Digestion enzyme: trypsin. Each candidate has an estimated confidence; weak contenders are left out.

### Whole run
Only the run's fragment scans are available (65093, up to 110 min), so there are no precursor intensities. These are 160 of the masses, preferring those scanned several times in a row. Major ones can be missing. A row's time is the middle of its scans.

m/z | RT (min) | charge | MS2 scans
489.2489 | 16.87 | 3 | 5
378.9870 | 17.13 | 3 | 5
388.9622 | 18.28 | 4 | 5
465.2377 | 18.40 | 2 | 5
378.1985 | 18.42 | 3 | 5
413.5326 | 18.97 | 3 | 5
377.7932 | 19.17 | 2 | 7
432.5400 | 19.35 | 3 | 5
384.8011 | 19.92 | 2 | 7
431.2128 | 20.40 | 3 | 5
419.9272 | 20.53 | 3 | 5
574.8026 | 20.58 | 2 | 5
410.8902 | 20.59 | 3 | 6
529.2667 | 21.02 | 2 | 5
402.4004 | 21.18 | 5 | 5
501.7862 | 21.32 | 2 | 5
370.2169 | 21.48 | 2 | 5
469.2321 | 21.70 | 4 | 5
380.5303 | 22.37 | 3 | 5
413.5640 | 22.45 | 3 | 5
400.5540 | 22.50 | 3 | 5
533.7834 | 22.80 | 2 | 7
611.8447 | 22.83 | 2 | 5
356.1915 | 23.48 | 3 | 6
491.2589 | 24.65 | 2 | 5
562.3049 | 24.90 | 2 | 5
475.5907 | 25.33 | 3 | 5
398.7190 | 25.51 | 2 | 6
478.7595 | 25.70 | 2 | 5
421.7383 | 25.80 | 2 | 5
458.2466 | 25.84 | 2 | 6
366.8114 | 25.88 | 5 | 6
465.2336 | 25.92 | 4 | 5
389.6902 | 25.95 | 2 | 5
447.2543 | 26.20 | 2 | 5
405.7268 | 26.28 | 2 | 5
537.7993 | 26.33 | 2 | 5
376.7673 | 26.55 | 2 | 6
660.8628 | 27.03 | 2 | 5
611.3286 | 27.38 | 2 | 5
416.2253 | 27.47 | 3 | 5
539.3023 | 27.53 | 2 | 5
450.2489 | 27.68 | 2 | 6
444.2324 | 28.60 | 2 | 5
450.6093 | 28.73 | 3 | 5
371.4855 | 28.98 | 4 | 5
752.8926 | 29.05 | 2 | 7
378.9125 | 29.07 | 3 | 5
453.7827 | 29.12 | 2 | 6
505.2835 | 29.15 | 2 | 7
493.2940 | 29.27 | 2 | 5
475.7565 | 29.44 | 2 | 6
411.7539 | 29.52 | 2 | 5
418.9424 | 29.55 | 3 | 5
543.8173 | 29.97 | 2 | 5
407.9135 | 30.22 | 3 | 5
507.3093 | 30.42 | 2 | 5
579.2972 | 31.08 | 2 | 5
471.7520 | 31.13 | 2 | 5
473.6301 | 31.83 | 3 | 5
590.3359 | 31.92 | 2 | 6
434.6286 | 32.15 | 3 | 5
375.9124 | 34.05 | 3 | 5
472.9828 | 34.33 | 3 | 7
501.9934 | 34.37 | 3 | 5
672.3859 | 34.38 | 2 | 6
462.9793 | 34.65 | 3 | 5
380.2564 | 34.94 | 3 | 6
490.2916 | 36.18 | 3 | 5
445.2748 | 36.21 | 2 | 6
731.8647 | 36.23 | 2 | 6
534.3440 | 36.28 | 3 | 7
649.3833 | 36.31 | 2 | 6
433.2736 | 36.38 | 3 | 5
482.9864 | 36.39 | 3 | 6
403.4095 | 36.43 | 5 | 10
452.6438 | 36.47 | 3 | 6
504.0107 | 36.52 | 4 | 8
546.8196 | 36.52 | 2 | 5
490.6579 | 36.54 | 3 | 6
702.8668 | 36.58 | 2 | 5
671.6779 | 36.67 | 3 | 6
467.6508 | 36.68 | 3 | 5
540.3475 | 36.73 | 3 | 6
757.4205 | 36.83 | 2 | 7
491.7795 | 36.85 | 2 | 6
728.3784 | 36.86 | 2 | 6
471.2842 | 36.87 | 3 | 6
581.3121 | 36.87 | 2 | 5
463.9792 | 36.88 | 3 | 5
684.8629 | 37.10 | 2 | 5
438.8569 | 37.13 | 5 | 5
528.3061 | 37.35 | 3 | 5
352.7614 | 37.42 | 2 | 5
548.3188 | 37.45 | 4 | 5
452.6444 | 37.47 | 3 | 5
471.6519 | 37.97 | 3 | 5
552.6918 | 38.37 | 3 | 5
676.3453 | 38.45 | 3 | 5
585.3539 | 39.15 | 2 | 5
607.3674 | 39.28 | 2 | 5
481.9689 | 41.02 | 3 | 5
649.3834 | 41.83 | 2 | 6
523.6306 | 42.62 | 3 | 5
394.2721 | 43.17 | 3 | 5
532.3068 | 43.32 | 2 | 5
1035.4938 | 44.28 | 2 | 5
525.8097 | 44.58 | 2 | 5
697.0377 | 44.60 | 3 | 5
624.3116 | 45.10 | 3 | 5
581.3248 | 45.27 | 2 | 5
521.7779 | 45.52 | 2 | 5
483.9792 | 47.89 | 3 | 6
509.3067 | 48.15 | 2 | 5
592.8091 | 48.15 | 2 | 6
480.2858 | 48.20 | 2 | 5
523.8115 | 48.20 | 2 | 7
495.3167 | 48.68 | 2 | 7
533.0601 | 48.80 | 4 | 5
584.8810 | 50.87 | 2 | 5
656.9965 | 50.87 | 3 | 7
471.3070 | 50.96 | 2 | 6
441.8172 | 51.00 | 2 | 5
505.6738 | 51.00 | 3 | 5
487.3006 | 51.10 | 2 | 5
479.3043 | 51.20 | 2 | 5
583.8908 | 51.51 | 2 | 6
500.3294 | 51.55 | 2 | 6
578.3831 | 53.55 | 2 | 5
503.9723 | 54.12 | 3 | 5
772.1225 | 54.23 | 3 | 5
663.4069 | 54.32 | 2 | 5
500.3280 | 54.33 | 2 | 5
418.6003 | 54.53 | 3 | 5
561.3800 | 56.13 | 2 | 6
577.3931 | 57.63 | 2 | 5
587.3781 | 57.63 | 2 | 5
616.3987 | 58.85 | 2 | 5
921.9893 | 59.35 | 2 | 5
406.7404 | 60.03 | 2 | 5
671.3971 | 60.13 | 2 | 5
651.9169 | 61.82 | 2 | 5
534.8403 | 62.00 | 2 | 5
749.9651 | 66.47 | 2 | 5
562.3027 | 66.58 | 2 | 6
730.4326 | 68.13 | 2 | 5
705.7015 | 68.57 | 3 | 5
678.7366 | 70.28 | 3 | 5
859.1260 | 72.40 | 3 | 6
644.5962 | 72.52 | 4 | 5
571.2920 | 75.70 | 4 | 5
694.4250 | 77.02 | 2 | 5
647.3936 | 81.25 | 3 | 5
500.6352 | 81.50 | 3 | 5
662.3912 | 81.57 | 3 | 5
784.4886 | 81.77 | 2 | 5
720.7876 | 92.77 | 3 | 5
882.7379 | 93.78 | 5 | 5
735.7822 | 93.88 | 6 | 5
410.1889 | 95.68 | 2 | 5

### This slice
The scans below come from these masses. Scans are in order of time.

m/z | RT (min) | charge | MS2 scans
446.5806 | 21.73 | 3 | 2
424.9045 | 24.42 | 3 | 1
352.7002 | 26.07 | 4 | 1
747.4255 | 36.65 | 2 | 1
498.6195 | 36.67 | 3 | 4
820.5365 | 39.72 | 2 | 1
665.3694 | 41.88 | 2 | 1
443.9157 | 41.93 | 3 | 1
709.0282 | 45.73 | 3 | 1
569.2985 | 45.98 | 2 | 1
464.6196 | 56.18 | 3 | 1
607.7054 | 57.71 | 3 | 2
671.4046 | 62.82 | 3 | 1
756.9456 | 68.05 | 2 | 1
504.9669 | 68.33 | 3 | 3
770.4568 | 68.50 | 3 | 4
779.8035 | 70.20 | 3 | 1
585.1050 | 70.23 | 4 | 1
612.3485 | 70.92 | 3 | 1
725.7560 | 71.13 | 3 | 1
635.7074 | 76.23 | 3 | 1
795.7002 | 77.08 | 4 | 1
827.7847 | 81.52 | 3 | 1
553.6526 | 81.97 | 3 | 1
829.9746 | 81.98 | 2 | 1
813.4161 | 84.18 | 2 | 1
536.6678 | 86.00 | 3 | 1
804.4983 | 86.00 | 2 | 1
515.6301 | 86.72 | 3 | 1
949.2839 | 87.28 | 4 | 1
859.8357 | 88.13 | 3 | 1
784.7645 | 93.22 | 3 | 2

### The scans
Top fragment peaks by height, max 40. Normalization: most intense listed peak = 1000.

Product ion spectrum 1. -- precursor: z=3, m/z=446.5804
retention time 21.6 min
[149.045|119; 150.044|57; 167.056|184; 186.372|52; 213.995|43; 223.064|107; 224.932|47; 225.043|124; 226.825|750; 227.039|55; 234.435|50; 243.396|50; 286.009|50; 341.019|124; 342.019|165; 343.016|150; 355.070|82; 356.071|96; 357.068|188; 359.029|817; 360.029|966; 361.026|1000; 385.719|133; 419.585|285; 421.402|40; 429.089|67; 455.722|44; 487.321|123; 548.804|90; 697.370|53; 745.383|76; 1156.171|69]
Interpreted peaks: none
Top hit: no peptide assigned

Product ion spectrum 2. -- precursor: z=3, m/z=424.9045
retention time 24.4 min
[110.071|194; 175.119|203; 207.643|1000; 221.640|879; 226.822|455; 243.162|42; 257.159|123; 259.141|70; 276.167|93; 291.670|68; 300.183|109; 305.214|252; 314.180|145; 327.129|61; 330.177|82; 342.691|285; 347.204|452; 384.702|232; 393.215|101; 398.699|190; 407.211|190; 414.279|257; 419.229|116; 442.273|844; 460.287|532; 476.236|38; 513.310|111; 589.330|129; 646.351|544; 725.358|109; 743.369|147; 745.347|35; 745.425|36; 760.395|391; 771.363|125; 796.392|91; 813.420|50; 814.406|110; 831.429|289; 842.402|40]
Interpreted peaks: 175.119 y1 +R | 276.167 y2 +T | 347.204 y3 +A | 460.287 y4 +I | 589.330 y5 +E | 646.351 y6 +G | 760.395 y7 +N | 831.429 y8 +A | 442.273 b1 +[+304.2071]-H | 221.640 b1++ | 513.310 b2 +A | 257.159 b2++ | 314.180 b3++ +N | 342.691 b4++ +G | 813.420 b5 +E | 407.211 b5++ | 259.141 y2-NH3 | 330.177 y3-NH3 | 743.369 y7-NH3 | 814.406 y8-NH3 | 796.392 b5-NH3 | 398.699 b5-NH3++ | 414.279 a1 | 419.229 precursor-NH3+++ | 110.071 immonium H | 305.214 tag ion
Top hit: [+304.2071]-HANGEIATR
Match confidence: firm, 99%
Could also be: none found

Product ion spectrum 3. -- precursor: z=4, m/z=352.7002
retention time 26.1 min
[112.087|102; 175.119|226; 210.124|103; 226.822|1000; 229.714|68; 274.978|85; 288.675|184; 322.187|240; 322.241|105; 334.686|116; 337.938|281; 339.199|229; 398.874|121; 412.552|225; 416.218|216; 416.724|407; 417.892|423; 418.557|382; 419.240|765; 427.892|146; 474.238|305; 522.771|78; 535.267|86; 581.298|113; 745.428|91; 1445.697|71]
Interpreted peaks: 175.119 y1 +R | 322.187 y2 +F | 419.240 y3 +P | 210.124 y3++ | 416.724 y6++ +EQR | 474.238 y7++ +D | 288.675 b2++ +[+304.2071]-RD | 112.087 immonium R-NH3
Top hit: [+304.2071]-RDEQRPFR
Match confidence: firm, 99%
Could also be: none found

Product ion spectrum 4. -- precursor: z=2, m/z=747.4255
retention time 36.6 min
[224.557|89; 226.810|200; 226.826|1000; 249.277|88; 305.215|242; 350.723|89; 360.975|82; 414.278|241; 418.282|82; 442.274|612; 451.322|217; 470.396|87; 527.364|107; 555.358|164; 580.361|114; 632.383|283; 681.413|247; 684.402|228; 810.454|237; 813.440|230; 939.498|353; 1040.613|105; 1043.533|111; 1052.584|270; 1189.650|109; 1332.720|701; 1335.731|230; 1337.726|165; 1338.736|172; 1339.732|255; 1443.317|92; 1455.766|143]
Interpreted peaks: 451.322 y1 +K[+304.2071] | 580.361 y2 +E | 681.413 y3 +T | 810.454 y4 +E | 939.498 y5 +E | 1052.584 y6 +I | 442.274 b1 +[+304.2071]-H | 555.358 b2 +I | 684.402 b3 +E | 813.440 b4 +E | 1043.533 b6 +TE | 414.278 a1 | 527.364 a2 | 305.215 tag ion
Top hit: [+304.2071]-HIEETEK[+304.2071]
Match confidence: firm, 99%
Could also be: none found

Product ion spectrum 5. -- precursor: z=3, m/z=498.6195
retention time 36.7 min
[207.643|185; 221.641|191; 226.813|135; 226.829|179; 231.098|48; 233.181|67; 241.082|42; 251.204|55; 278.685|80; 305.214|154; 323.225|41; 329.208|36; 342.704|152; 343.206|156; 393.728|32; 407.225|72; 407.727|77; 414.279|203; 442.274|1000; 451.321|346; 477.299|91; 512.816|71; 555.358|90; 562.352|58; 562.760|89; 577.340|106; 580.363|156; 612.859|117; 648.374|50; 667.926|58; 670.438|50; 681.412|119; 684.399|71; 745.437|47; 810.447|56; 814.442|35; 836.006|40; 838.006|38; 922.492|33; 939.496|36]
Same neutral mass as scan 4, at another charge and at about the same time. The peaks in common include scan 4's b1, b2, b3, y1, y2, y3, y4 and y5.
Interpreted peaks: 451.321 y1 +K[+304.2071] | 580.363 y2 +E | 681.412 y3 +T | 810.447 y4 +E | 939.496 y5 +E | 442.274 b1 +[+304.2071]-H | 221.641 b1++ | 555.358 b2 +I | 684.399 b3 +E | 342.704 b3++ | 407.225 b4++ +E | 562.352 y2-H2O | 414.279 a1 | 231.098 internal-ET | 305.214 tag ion
Top hit: [+304.2071]-HIEETEK[+304.2071]
Match confidence: firm, 99%
Could also be: none found

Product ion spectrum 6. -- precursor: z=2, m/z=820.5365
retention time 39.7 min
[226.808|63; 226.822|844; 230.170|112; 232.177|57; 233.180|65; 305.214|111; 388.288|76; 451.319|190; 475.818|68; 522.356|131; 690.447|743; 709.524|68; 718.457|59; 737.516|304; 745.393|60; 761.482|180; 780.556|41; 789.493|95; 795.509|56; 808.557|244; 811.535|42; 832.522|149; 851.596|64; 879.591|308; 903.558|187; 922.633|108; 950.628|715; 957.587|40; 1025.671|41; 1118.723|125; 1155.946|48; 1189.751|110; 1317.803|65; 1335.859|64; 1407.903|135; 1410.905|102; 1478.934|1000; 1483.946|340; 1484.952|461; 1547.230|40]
Interpreted peaks: 451.319 y1 +K[+304.2071] | 522.356 y2 +A | 690.447 y4 +PA | 761.482 y5 +A | 832.522 y6 +A | 903.558 y7 +A | 737.516 b1 +[+304.2071]-K[+304.2071] | 808.557 b2 +A | 879.591 b3 +A | 950.628 b4 +A | 475.818 b4++ | 1118.723 b6 +PA | 1189.751 b7 +A | 709.524 a1 | 780.556 a2 | 851.596 a3 | 922.633 a4 | 811.535 precursor-H2O++ | 305.214 tag ion
Top hit: [+304.2071]-K[+304.2071]AAAPAAK[+304.2071]
Match confidence: firm, 99%
Could also be: none found

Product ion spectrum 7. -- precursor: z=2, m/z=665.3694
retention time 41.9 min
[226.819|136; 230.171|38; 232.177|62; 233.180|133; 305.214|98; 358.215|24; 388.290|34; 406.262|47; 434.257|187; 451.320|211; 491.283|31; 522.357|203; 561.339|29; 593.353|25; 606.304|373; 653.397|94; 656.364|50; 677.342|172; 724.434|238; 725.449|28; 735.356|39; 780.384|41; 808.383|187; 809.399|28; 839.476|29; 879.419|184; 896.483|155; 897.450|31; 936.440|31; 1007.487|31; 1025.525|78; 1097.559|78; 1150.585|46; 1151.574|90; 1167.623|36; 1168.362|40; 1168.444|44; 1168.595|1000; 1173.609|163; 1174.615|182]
Interpreted peaks: 451.320 y1 +K[+304.2071] | 522.357 y2 +A | 653.397 y3 +M | 724.434 y4 +A | 896.483 y6 +GD | 434.257 b1 +[+304.2071]-E | 491.283 b2 +G | 606.304 b3 +D | 677.342 b4 +A | 808.383 b5 +M | 879.419 b6 +A | 406.262 a1 | 780.384 a5 | 656.364 precursor-H2O++ | 305.214 tag ion
Top hit: [+304.2071]-EGDAMAK[+304.2071]
Match confidence: firm, 99%
Could also be: none found

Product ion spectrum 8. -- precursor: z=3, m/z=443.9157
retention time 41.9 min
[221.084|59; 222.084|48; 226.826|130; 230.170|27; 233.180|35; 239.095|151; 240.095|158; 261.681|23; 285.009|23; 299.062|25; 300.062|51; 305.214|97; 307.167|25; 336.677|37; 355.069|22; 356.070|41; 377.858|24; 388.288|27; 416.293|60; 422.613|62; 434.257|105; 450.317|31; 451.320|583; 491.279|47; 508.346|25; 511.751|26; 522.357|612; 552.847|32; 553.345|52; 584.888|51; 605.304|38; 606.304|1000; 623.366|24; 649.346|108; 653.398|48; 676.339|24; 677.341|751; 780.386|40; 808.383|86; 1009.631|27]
Same neutral mass as scan 7, in a different charge state and at about the same time. Shared peaks include scan 7's b1, b2, b3, b4, b5, y1, y2 and y3.
Interpreted peaks: 451.320 y1 +K[+304.2071] | 522.357 y2 +A | 261.681 y2++ | 653.398 y3 +M | 434.257 b1 +[+304.2071]-E | 491.279 b2 +G | 606.304 b3 +D | 677.341 b4 +A | 808.383 b5 +M | 649.346 a4 | 780.386 a5 | 305.214 tag ion
Top hit: [+304.2071]-EGDAMAK[+304.2071]
Match confidence: firm, 99%
Could also be: none found

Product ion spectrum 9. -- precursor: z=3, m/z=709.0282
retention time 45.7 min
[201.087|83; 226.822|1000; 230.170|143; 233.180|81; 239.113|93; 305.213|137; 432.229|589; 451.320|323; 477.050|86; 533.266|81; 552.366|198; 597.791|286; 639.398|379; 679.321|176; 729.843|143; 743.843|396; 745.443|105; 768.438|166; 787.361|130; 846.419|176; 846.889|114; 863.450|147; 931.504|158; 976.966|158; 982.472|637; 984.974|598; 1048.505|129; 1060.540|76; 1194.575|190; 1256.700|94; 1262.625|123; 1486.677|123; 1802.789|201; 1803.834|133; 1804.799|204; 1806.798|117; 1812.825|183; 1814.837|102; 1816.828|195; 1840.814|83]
Interpreted peaks: 451.320 y1 +K[+304.2071] | 552.366 y2 +T | 639.398 y3 +S | 768.438 y4 +E | 931.504 y5 +Y | 1060.540 y6 +E | 1262.625 y8 +MA | 863.450 b5 | 432.229 b5++ | 533.266 b7++ +MA | 1194.575 b8 +E | 597.791 b8++ | 679.321 b9++ +Y | 1486.677 b10 +E | 743.843 b10++ | 787.361 b11++ +S | 846.419 b5-NH3 | 1048.505 b7-NH3 | 201.087 internal-AE | 305.213 tag ion
Top hit: [+304.2071]-ATRDDMAEYESTK[+304.2071]
Match confidence: firm, 99%
Could also be: none found

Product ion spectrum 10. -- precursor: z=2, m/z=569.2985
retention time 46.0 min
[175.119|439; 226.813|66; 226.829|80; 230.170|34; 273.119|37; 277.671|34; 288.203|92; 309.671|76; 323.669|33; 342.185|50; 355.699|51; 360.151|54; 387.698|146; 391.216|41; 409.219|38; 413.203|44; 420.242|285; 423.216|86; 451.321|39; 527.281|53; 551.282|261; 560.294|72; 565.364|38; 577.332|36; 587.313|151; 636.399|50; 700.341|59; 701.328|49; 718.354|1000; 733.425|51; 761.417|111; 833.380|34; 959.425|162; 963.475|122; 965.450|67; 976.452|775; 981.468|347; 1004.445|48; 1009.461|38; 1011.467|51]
Interpreted peaks: 175.119 y1 +R | 587.313 y5 | 718.354 y6 +M | 420.242 b1 +[+304.2071]-D | 551.282 b2 +M | 761.417 b4 +PL | 963.475 b6 +SD | 273.119 y2-NH3 | 360.151 y3-NH3 | 700.341 y6-H2O | 701.328 y6-NH3 | 733.425 a4 | 560.294 precursor-H2O++ | 342.185 internal-MPL | 413.203 internal-PLSD
Top hit: [+304.2071]-DMPLSDR
Match confidence: good, 95%
Could also be: none found

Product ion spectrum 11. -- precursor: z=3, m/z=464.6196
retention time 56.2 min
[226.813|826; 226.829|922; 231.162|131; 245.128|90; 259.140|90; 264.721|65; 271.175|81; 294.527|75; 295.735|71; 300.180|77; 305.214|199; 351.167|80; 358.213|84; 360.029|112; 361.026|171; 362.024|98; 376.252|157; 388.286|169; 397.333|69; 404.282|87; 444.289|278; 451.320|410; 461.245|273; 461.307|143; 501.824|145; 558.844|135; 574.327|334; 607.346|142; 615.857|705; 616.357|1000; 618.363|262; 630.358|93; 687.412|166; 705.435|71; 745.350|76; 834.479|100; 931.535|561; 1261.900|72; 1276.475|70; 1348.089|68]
Interpreted peaks: 461.245 y4 | 574.327 y5 +L | 687.412 y6 +L | 834.479 y7 +F | 931.535 y8 +P | 461.307 b1 +[+304.2071]-R | 231.162 b1++ | 705.435 b3 +PF | 501.824 b6++ +LLA | 558.844 b7++ +N | 259.140 y2-NH3 | 271.175 b2-NH3++ | 358.213 internal-PFL | 305.214 tag ion
Top hit: [+304.2071]-RPFLLANTR
Match confidence: firm, 99%
Could also be: none found

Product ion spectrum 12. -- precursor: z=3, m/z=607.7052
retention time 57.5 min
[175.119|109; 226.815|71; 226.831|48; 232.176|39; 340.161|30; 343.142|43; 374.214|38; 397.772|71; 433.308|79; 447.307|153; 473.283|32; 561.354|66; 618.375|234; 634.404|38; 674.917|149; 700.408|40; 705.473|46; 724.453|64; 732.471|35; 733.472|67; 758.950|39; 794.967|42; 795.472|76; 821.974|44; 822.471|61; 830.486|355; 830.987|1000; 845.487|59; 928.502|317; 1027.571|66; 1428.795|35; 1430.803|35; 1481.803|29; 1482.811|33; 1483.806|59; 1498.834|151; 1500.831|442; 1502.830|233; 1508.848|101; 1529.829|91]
Interpreted peaks: 175.119 y1 +R | 374.214 y3 +AQ | 473.283 y4 +V | 700.408 y6 +NI | 928.502 y8 +PM | 1027.571 y9 +V | 397.772 b2++ +[+304.2071]-GK[+304.2071] | 447.307 b3++ +V | 561.354 b5++ +PM | 618.375 b6++ +N | 674.917 b7++ +I | 724.453 b8++ +V | 343.142 internal-PMN
Top hit: [+304.2071]-GK[+304.2071]VPMNIVAQR
Match confidence: firm, 99%
Could also be: none found

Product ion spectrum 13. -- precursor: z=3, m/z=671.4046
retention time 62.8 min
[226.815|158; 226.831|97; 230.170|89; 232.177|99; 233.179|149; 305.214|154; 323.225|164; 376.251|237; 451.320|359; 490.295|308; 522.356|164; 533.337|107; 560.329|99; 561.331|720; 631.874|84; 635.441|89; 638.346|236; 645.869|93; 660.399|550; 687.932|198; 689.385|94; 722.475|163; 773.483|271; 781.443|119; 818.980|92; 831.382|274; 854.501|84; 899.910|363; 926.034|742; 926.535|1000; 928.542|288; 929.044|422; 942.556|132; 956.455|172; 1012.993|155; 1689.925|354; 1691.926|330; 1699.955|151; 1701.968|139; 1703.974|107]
Interpreted peaks: 451.320 y1 +K[+304.2071] | 522.356 y2 +A | 635.441 y3 +L | 722.475 y4 +S | 942.556 y6 +GY | 687.932 y7++ +K[+304.2071] | 818.980 y9++ +FD | 376.251 b1 +[+304.2071]-A | 638.346 b3 +FD | 645.869 b6++ +K[+304.2071]GY | 689.385 b7++ +S | 781.443 b9++ +LA | 305.214 tag ion
Top hit: [+304.2071]-AFDK[+304.2071]GYSLAK[+304.2071]
Match confidence: firm, 99%
Could also be: none found

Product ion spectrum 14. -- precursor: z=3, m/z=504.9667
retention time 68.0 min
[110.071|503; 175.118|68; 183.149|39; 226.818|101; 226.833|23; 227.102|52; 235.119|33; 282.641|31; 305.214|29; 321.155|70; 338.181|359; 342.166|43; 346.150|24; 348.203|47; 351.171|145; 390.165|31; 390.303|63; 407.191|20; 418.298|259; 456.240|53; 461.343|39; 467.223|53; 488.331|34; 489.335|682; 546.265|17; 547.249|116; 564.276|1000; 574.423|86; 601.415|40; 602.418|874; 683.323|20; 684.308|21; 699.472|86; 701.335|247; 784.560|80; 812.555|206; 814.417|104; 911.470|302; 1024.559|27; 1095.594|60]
Interpreted peaks: 175.118 y1 +R | 338.181 y2 +Y | 467.223 y3 +E | 564.276 y4 +P | 282.641 y4++ | 701.335 y5 +H | 351.171 y5++ | 814.417 y6 +L | 911.470 y7 +P | 456.240 y7++ | 1024.559 y8 +L | 1095.594 y9 +A | 418.298 b1 +[+304.2071]-L | 489.335 b2 +A | 602.418 b3 +L | 699.472 b4 +P | 812.555 b5 +L | 321.155 y2-NH3 | 546.265 y4-H2O | 547.249 y4-NH3 | 683.323 y5-H2O | 684.308 y5-NH3 | 342.166 y5-H2O++ | 390.303 a1 | 461.343 a2 | 574.423 a3 | 784.560 a5 | 227.102 internal-PE | 235.119 internal-HP | 348.203 internal-PLH | 390.165 internal-PEY | 110.071 immonium H | 305.214 tag ion
Top hit: [+304.2071]-LALPLHPEYR
Match confidence: firm, 99%
Could also be: none found

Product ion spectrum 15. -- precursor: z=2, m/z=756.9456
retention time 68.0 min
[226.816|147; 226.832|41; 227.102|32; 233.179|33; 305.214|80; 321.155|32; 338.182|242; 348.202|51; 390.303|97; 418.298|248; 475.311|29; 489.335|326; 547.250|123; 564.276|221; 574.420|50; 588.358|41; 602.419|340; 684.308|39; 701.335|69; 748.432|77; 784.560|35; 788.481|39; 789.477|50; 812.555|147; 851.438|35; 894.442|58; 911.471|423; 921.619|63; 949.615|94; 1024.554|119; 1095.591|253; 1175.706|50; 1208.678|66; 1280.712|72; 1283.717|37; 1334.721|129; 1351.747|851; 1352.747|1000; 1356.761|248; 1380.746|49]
The same neutral mass as scan 14, in a different charge state and at about the same time. Recurring here: scan 14's b3, b5, y2, y4, y5, y7, y8 and y9.
Interpreted peaks: 338.182 y2 +YR | 564.276 y4 +PE | 701.335 y5 +H | 911.471 y7 +PL | 1024.554 y8 +L | 1095.591 y9 +A | 418.298 b1 +[+304.2071]-L | 489.335 b2 +A | 602.419 b3 +L | 812.555 b5 +PL | 949.615 b6 +H | 475.311 b6++ | 1175.706 b8 +PE | 588.358 b8++ | 321.155 y2-NH3 | 547.250 y4-NH3 | 684.308 y5-NH3 | 894.442 y7-NH3 | 390.303 a1 | 574.420 a3 | 784.560 a5 | 921.619 a6 | 748.432 precursor-NH3++ | 227.102 internal-PE | 348.202 internal-PLH | 305.214 tag ion
Top hit: [+304.2071]-LALPLHPEYR
Match confidence: firm, 99%
Could also be: none found

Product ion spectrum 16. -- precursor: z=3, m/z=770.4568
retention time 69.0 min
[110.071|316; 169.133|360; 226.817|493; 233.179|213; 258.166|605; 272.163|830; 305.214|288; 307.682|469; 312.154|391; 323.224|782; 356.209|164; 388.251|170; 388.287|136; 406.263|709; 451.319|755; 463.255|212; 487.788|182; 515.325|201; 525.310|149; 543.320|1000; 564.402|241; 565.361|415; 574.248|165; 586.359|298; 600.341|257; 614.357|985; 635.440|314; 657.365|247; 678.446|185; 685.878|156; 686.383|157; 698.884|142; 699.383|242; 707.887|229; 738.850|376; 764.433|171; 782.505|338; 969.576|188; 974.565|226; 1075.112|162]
Interpreted peaks: 451.319 y1 +K[+304.2071] | 564.402 y2 +I | 635.440 y3 +A | 782.505 y4 +F | 974.565 b6 | 487.788 b6++ | 600.341 b8++ +PQ | 657.365 b9++ +N | 707.887 b10++ +T | 764.433 b11++ +L | 698.884 b10-H2O++ | 305.214 tag ion
Top hit: [+304.2071]-RQAVTNPQNTLFAIK[+304.2071]
Match confidence: firm, 99%
Could also be: none found

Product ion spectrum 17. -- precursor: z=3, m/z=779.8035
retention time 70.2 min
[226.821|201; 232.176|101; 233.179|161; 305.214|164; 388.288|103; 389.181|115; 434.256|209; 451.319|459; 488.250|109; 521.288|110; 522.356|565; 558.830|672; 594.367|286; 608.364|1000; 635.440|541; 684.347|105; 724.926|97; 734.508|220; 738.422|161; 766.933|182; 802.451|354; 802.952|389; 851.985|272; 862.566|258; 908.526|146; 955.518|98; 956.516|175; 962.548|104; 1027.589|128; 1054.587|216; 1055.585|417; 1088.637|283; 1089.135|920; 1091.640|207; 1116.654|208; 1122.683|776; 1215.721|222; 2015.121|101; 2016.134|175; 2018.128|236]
Interpreted peaks: 451.319 y1 +K[+304.2071] | 522.356 y2 +A | 635.440 y3 +L | 734.508 y4 +V | 862.566 y6 +GA | 1122.683 y8 +PY | 434.256 b1 +[+304.2071]-E | 521.288 b2 +S | 684.347 b3 +Y | 1116.654 b4 +K[+304.2071] | 558.830 b4++ | 1215.721 b5 +V | 608.364 b5++ | 738.422 b7++ +PY | 766.933 b8++ +G | 802.451 b9++ +A | 851.985 b10++ +V | 908.526 b11++ +L | 389.181 internal-PYGA | 488.250 internal-PYGAV | 305.214 tag ion | 802.952 b9++ 13C
Top hit: [+304.2071]-ESYK[+304.2071]VPYGAVLAK[+304.2071]
Match confidence: firm, 99%
Could also be: none found

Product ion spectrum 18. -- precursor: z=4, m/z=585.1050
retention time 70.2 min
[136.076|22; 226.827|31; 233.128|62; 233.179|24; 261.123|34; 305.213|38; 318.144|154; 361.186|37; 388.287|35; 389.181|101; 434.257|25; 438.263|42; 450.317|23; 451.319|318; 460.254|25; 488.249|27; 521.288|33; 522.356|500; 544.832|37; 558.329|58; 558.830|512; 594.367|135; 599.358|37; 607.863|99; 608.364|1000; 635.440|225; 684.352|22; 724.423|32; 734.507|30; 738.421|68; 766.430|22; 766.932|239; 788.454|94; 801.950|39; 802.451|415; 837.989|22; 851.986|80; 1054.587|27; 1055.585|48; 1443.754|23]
Same neutral mass as scan 17, in a different charge state and at about the same time. Shared peaks include that scan's b7++, b8++, b9++, b10++, y1, y2, y3 and y4.
Interpreted peaks: 451.319 y1 +K[+304.2071] | 522.356 y2 +A | 635.440 y3 +L | 734.507 y4 +V | 434.257 b1 +[+304.2071]-E | 521.288 b2 +S | 684.352 b3 +Y | 558.830 b4++ +K[+304.2071] | 608.364 b5++ +V | 738.421 b7++ +PY | 766.932 b8++ +G | 802.451 b9++ +A | 851.986 b10++ +V | 599.358 b5-H2O++ | 233.128 internal-PY-CO | 261.123 internal-PY | 318.144 internal-PYG | 389.181 internal-PYGA | 488.249 internal-PYGAV | 136.076 immonium Y | 305.213 tag ion
Top hit: [+304.2071]-ESYK[+304.2071]VPYGAVLAK[+304.2071]
Match confidence: firm, 99%
Could also be: none found

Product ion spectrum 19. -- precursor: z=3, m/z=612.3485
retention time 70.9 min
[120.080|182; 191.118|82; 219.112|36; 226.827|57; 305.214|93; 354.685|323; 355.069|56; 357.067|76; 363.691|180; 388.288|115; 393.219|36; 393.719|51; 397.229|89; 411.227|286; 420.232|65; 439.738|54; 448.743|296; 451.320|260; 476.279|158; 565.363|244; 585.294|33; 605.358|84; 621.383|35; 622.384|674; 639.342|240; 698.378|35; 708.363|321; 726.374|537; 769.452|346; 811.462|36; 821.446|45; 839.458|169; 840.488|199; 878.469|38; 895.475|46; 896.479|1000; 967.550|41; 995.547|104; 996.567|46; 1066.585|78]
Interpreted peaks: 451.320 y1 +K[+304.2071] | 565.363 y2 +N | 622.384 y3 +G | 769.452 y4 +F | 840.488 y5 +A | 476.279 b2 +[+304.2071]-GN | 639.342 b3 +Y | 726.374 b4 +S | 839.458 b5 +L | 896.479 b6 +G | 995.547 b7 +V | 1066.585 b8 +A | 605.358 y3-NH3 | 708.363 b4-H2O | 821.446 b5-H2O | 878.469 b6-H2O | 698.378 a4 | 811.462 a5 | 967.550 a7 | 191.118 internal-AF-CO | 219.112 internal-AF | 120.080 immonium F | 305.214 tag ion
Top hit: [+304.2071]-GNYSLGVAFGNK[+304.2071]
Match confidence: firm, 99%
Could also be: none found

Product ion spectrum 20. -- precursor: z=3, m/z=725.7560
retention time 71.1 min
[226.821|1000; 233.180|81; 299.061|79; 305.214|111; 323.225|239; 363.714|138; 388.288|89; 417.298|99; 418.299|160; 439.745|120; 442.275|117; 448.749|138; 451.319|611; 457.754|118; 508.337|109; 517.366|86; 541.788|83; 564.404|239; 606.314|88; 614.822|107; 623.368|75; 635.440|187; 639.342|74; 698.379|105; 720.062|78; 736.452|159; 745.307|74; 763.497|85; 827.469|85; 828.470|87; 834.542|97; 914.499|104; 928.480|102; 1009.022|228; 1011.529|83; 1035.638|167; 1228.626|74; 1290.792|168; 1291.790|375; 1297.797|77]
Interpreted peaks: 451.319 y1 +K[+304.2071] | 564.404 y2 +L | 635.440 y3 +A | 763.497 y4 +Q | 834.542 y5 +A | 442.275 b1 +[+304.2071]-H | 363.714 b4++ +VNA | 827.469 b5 +T | 914.499 b6 +S | 457.754 b6++ | 1228.626 b8 +WQ | 614.822 b8++ | 448.749 b6-H2O++ | 541.788 b7-H2O++ | 606.314 b8-NH3++ | 305.214 tag ion | 828.470 b5 13C
Top hit: [+304.2071]-HVNATSWQLAQALK[+304.2071]
Match confidence: firm, 99%
Could also be: none found

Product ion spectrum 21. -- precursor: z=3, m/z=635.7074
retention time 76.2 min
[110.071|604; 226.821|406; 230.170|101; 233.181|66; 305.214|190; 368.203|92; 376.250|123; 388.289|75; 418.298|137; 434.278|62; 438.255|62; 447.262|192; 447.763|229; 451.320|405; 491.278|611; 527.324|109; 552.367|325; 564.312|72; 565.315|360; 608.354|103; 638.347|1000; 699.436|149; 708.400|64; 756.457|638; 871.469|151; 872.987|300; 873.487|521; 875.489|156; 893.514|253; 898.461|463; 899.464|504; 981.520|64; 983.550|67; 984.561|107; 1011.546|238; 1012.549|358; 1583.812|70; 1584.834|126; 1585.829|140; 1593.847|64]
Interpreted peaks: 451.320 y1 +K[+304.2071] | 527.324 y6++ | 418.298 b1 +[+304.2071]-I | 981.520 b6 | 305.214 tag ion
Top hit: [+304.2071]-IVGYDEIFGRK[+304.2071]
Match confidence: good, 90%
Could also be: none found
Probably mixed in: [+304.2071]-ADFPYLHGFTK[+304.2071] (3+, m/z 635.36): 491.278 b2 | 552.367 y2 | 638.347 b3 | 699.436 y3 | 756.457 y4 | 893.514 y5 | 898.461 b5 | 1011.546 b6

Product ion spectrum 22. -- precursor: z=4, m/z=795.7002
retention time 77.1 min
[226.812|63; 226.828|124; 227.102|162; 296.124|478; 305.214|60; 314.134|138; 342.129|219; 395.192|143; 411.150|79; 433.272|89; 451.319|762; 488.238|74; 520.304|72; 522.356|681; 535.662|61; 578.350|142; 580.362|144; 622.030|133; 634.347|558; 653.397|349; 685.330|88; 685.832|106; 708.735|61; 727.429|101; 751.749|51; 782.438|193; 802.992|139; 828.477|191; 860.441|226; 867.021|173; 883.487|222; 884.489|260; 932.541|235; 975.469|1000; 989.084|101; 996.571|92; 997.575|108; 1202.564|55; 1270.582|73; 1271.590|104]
Interpreted peaks: 451.319 y1 +K[+304.2071] | 580.362 y2 +E | 727.429 y3 +F | 828.477 y4 +T | 802.992 b9++ | 535.662 b9+++ | 867.021 b10++ +Q | 578.350 b10+++ | 932.541 b11++ +M | 622.030 b11+++ | 989.084 b12++ +I | 708.735 b13+++ +M[+15.9949] | 751.749 b14+++ +E | 305.214 tag ion
Top hit: [+304.2071]-FK[+304.2071]RPVVPGDQMIM[+15.9949]EVTFEK[+304.2071]
Match confidence: firm, 99%
Could also be: none found
Probably mixed in: [+304.2071]-QSNPEDPESVLTEMAK[+304.2071] (3+, m/z 795.08): 520.304 b2 | 522.356 y2 | 634.347 b3 | 653.397 y3 | 782.438 y4 | 860.441 b5 | 883.487 y5 | 975.469 b6 | 996.571 y6

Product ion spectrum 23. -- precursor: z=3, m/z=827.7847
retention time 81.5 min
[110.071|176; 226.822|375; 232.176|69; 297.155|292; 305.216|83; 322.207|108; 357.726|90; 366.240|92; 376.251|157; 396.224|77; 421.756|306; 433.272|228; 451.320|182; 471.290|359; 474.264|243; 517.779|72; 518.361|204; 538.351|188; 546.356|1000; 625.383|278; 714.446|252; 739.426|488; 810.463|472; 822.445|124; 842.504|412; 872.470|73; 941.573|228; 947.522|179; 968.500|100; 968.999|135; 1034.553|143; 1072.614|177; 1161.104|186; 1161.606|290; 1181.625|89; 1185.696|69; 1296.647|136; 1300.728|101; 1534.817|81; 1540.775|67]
Interpreted peaks: 451.320 y1 +K[+304.2071] | 538.351 y2 +S | 625.383 y3 +S | 739.426 y4 +N | 810.463 y5 +A | 947.522 y6 +H | 474.264 y6++ | 1034.553 y7 +S | 517.779 y7++ | 1181.625 y8 +F | 1296.647 y9 +D | 1540.775 y11 +MI | 968.500 y15++ | 376.251 b1 +[+304.2071]-A | 433.272 b2 +G | 546.356 b3 +L | 714.446 b5 +PA | 842.504 b6 +Q | 941.573 b7 +V | 1072.614 b8 +M | 1185.696 b9 +I | 1300.728 b10 +D | 1534.817 b12 +FS | 518.361 a3 | 297.155 internal-PAQ | 396.224 internal-PAQV | 110.071 immonium H | 305.216 tag ion | 968.999 y15++ 13C
Top hit: [+304.2071]-AGLPAQVMIDFSHANSSK[+304.2071]
Match confidence: firm, 98%
Could also be: none found

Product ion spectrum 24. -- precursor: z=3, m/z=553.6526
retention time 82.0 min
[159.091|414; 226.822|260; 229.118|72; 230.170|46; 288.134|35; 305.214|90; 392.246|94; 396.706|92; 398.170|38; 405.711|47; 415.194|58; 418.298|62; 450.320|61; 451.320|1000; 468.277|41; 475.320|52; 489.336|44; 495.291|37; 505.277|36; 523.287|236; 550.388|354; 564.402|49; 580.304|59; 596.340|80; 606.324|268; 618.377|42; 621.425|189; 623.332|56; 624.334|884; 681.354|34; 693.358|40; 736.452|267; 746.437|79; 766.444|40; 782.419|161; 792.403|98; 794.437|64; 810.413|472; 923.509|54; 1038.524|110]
Interpreted peaks: 451.320 y1 +K[+304.2071] | 550.388 y2 +V | 621.425 y3 +A | 736.452 y4 +D | 392.246 b1 +[+304.2071]-S | 523.287 b2 +M | 624.334 b3 +T | 810.413 b4 +W | 1038.524 b6 +LD | 505.277 b2-H2O | 606.324 b3-H2O | 792.403 b4-H2O | 495.291 a2 | 596.340 a3 | 782.419 a4 | 229.118 internal-LD | 288.134 internal-TW | 415.194 internal-WLD | 159.091 immonium W | 305.214 tag ion
Top hit: [+304.2071]-SMTWLDAVK[+304.2071]
Match confidence: firm, 99%
Could also be: none found

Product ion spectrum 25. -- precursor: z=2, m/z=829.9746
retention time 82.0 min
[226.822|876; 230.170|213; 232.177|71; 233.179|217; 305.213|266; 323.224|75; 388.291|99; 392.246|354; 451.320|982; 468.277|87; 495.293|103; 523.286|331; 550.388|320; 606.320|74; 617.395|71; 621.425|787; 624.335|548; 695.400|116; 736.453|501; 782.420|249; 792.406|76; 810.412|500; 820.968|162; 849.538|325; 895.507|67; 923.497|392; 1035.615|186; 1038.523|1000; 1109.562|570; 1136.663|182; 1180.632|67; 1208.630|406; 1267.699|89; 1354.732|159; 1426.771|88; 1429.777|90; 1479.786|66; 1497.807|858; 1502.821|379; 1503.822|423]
Same neutral mass as scan 24, at another charge and at about the same time. The peaks in common include that scan's b2, b3, b4, b6, y1, y2, y3 and y4.
Interpreted peaks: 451.320 y1 +K[+304.2071] | 550.388 y2 +V | 621.425 y3 +A | 736.453 y4 +D | 849.538 y5 +L | 1035.615 y6 +W | 1136.663 y7 +T | 1267.699 y8 +M | 392.246 b1 +[+304.2071]-S | 523.286 b2 +M | 624.335 b3 +T | 810.412 b4 +W | 923.497 b5 +L | 1038.523 b6 +D | 1109.562 b7 +A | 1208.630 b8 +V | 606.320 b3-H2O | 792.406 b4-H2O | 495.293 a2 | 782.420 a4 | 895.507 a5 | 1180.632 a8 | 820.968 precursor-H2O++ | 305.213 tag ion
Top hit: [+304.2071]-SMTWLDAVK[+304.2071]
Match confidence: firm, 99%
Could also be: none found

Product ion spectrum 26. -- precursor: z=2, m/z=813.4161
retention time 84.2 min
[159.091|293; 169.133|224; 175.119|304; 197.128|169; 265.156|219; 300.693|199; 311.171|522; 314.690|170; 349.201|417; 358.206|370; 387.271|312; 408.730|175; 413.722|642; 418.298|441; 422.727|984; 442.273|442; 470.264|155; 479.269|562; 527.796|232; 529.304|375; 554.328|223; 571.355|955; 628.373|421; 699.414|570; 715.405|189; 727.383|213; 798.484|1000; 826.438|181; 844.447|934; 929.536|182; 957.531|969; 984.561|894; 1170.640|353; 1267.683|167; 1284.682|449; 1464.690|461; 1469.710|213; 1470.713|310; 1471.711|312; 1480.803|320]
Interpreted peaks: 175.119 y1 +R | 387.271 y3 +LV | 727.383 b4
Top hit: [+304.2071]-GSFMFYSDLVR
Match confidence: good, 90%
Could also be: none found
Probably mixed in: [+304.2071]-HSVSELPVNWWVQPSVIR (3+, m/z 813.11): 529.304 b2 | 571.355 y5 | 628.373 b3 | 699.414 y6 | 715.405 b4 | 798.484 y7 | 844.447 b5 | 957.531 b6 | 984.561 y8 | 1170.640 y9 | 1284.682 y10 | 1480.803 y12

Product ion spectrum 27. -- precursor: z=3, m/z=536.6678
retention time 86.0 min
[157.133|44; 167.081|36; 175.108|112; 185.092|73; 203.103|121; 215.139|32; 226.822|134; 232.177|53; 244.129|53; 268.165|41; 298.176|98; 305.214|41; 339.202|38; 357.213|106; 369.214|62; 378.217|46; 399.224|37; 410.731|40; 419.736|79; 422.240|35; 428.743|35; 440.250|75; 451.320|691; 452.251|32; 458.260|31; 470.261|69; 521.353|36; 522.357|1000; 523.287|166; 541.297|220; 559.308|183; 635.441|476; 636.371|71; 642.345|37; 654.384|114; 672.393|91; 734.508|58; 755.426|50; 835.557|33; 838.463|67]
Interpreted peaks: 451.320 y1 +K[+304.2071] | 522.357 y2 +A | 635.441 y3 +L | 734.508 y4 +V | 835.557 y5 +T | 203.103 b2 +TT | 559.308 b6 | 672.393 b7 +I | 185.092 b2-H2O | 298.176 b3-H2O | 399.224 b4-H2O | 470.261 b5-H2O | 541.297 b6-H2O | 654.384 b7-H2O | 755.426 b8-H2O | 175.108 a2 | 215.139 internal-TL | 244.129 internal-TAA | 357.213 internal-LTAA | 305.214 tag ion
Top hit: TTLTAAITTVLAK[+304.2071]
Match confidence: firm, 99%
Could also be: none found

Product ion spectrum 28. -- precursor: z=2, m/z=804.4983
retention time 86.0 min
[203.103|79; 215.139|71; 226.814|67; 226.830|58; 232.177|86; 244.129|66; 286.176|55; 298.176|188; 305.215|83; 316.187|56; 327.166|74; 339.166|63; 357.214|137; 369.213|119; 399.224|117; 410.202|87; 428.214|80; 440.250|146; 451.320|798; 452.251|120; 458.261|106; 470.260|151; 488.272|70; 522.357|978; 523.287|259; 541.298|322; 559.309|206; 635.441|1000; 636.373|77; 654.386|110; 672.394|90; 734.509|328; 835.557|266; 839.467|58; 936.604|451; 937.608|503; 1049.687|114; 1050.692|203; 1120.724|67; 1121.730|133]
The same neutral mass as scan 27, at another charge and at about the same time. Recurring here: that scan's b2, b6, b7, y1, y2, y3, y4 and y5.
Interpreted peaks: 451.320 y1 +K[+304.2071] | 522.357 y2 +A | 635.441 y3 +L | 734.509 y4 +V | 835.557 y5 +T | 936.604 y6 +T | 1049.687 y7 +I | 1120.724 y8 +A | 203.103 b2 +TT | 316.187 b3 +L | 488.272 b5 +TA | 559.309 b6 +A | 672.394 b7 +I | 298.176 b3-H2O | 399.224 b4-H2O | 470.260 b5-H2O | 541.298 b6-H2O | 654.386 b7-H2O | 215.139 internal-TL | 244.129 internal-TAA | 286.176 internal-LTA | 357.214 internal-LTAA | 305.215 tag ion | 937.608 y6 13C
Top hit: TTLTAAITTVLAK[+304.2071]
Match confidence: firm, 99%
Could also be: none found

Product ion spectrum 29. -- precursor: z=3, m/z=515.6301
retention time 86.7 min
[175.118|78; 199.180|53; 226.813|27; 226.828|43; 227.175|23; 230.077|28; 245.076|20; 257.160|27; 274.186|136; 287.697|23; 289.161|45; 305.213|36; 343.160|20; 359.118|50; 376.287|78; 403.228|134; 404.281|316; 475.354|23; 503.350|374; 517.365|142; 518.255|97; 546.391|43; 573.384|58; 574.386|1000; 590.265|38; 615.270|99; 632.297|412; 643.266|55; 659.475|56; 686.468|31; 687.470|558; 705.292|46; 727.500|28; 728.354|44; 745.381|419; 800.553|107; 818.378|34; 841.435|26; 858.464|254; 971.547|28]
Interpreted peaks: 175.118 y1 +R | 289.161 y2 +N | 590.265 y4 +WD | 705.292 y5 +D | 818.378 y6 +I | 404.281 b1 +[+304.2071]-V | 517.365 b2 +L | 727.500 b4 +PI | 376.287 a1 | 305.213 tag ion
Top hit: [+304.2071]-VLPIIDWDNR
Match confidence: firm, 99%
Could also be: none found
Probably mixed in: [+304.2071]-VVAILLNDEVR (3+, m/z 515.65): 274.186 y2 | 403.228 y3 | 503.350 b2 | 518.255 y4 | 574.386 b3 | 632.297 y5 | 687.470 b4 | 745.381 y6 | 800.553 b5 | 858.464 y7 | 971.547 y8

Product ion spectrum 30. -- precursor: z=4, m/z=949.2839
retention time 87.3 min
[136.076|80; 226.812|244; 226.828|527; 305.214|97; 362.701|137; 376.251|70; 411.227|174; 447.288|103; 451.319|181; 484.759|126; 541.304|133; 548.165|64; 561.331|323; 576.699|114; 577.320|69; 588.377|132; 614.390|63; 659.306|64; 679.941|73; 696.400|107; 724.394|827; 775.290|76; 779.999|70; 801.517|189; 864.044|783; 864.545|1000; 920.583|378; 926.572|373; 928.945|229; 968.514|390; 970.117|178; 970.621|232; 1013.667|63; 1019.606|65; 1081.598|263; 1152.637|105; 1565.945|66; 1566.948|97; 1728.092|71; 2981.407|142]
Interpreted peaks: 451.319 y1 +K[+304.2071] | 588.377 y2 +H | 926.572 y5 +PLQ | 679.941 y6++ +K[+304.2071] | 779.999 y8++ +SL | 864.044 y10++ +PA | 920.583 y11++ +L | 970.117 y12++ +V | 376.251 b1 +[+304.2071]-A | 447.288 b2 +A | 561.331 b3 +N | 724.394 b4 +Y | 968.514 b6 +PF | 1081.598 b7 +I | 1152.637 b8 +A | 696.400 a4 | 659.306 internal-PFIADD | 801.517 internal-PASLK[+304.2071] | 136.076 immonium Y | 305.214 tag ion | 864.545 y10++ 13C | 970.621 y12++ 13C
Top hit: [+304.2071]-AANYPFIADDMDNLVLPASLK[+304.2071]PLQHK[+304.2071]
Match confidence: firm, 99%
Could also be: none found

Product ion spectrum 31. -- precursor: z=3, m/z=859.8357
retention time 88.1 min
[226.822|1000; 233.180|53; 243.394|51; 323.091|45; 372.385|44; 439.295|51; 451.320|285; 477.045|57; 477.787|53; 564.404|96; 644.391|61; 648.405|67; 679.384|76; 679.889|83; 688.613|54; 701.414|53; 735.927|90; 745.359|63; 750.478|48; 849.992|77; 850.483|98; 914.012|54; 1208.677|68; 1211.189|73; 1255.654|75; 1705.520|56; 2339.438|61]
Interpreted peaks: none
Top hit: no peptide assigned

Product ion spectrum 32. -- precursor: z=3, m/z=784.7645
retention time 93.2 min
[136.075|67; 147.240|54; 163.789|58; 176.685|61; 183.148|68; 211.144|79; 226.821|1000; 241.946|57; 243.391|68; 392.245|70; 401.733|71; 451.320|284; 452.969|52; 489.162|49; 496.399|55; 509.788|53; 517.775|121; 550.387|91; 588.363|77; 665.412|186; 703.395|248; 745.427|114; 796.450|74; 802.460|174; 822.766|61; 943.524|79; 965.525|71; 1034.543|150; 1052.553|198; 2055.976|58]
Interpreted peaks: 451.320 y1 +K[+304.2071] | 550.387 y2 +V | 665.412 y3 +D | 796.450 y4 +M | 943.524 y5 +F | 392.245 b1 +[+304.2071]-S | 588.363 b3 +PV | 703.395 b4 +D | 802.460 b5 +V | 965.525 b6 +Y | 1052.553 b7 +S | 1034.543 b7-H2O | 183.148 internal-PL-CO | 211.144 internal-PL | 136.075 immonium Y
Top hit: [+304.2071]-SPVDVYSPLFFMDVK[+304.2071]
Match confidence: firm, 99%
Could also be: none found

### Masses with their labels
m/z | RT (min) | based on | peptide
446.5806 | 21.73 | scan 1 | unknown
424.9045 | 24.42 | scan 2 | [+304.2071]-HANGEIATR
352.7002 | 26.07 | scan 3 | [+304.2071]-RDEQRPFR
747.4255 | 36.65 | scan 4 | [+304.2071]-HIEETEK[+304.2071]
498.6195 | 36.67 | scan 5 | [+304.2071]-HIEETEK[+304.2071]
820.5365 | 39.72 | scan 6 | [+304.2071]-K[+304.2071]AAAPAAK[+304.2071]
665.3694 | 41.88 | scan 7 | [+304.2071]-EGDAMAK[+304.2071]
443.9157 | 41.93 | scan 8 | [+304.2071]-EGDAMAK[+304.2071]
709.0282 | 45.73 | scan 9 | [+304.2071]-ATRDDMAEYESTK[+304.2071]
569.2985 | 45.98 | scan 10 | [+304.2071]-DMPLSDR
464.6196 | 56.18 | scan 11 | [+304.2071]-RPFLLANTR
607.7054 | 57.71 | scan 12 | [+304.2071]-GK[+304.2071]VPMNIVAQR
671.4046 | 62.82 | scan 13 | [+304.2071]-AFDK[+304.2071]GYSLAK[+304.2071]
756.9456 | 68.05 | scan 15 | [+304.2071]-LALPLHPEYR
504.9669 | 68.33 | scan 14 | [+304.2071]-LALPLHPEYR
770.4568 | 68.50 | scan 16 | [+304.2071]-RQAVTNPQNTLFAIK[+304.2071]
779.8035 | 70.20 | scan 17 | [+304.2071]-ESYK[+304.2071]VPYGAVLAK[+304.2071]
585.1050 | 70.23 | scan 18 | [+304.2071]-ESYK[+304.2071]VPYGAVLAK[+304.2071]
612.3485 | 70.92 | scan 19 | [+304.2071]-GNYSLGVAFGNK[+304.2071]
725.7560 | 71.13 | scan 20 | [+304.2071]-HVNATSWQLAQALK[+304.2071]
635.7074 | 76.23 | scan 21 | [+304.2071]-IVGYDEIFGRK[+304.2071]
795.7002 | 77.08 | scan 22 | [+304.2071]-FK[+304.2071]RPVVPGDQMIM[+15.9949]EVTFEK[+304.2071]
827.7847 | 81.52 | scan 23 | [+304.2071]-AGLPAQVMIDFSHANSSK[+304.2071]
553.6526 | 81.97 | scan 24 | [+304.2071]-SMTWLDAVK[+304.2071]
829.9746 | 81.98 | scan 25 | [+304.2071]-SMTWLDAVK[+304.2071]
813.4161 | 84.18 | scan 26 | [+304.2071]-GSFMFYSDLVR
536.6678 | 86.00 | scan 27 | TTLTAAITTVLAK[+304.2071]
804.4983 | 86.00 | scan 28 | TTLTAAITTVLAK[+304.2071]
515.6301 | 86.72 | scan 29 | [+304.2071]-VLPIIDWDNR
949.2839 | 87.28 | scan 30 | [+304.2071]-AANYPFIADDMDNLVLPASLK[+304.2071]PLQHK[+304.2071]
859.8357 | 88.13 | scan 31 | unknown
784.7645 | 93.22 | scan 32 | [+304.2071]-SPVDVYSPLFFMDVK[+304.2071]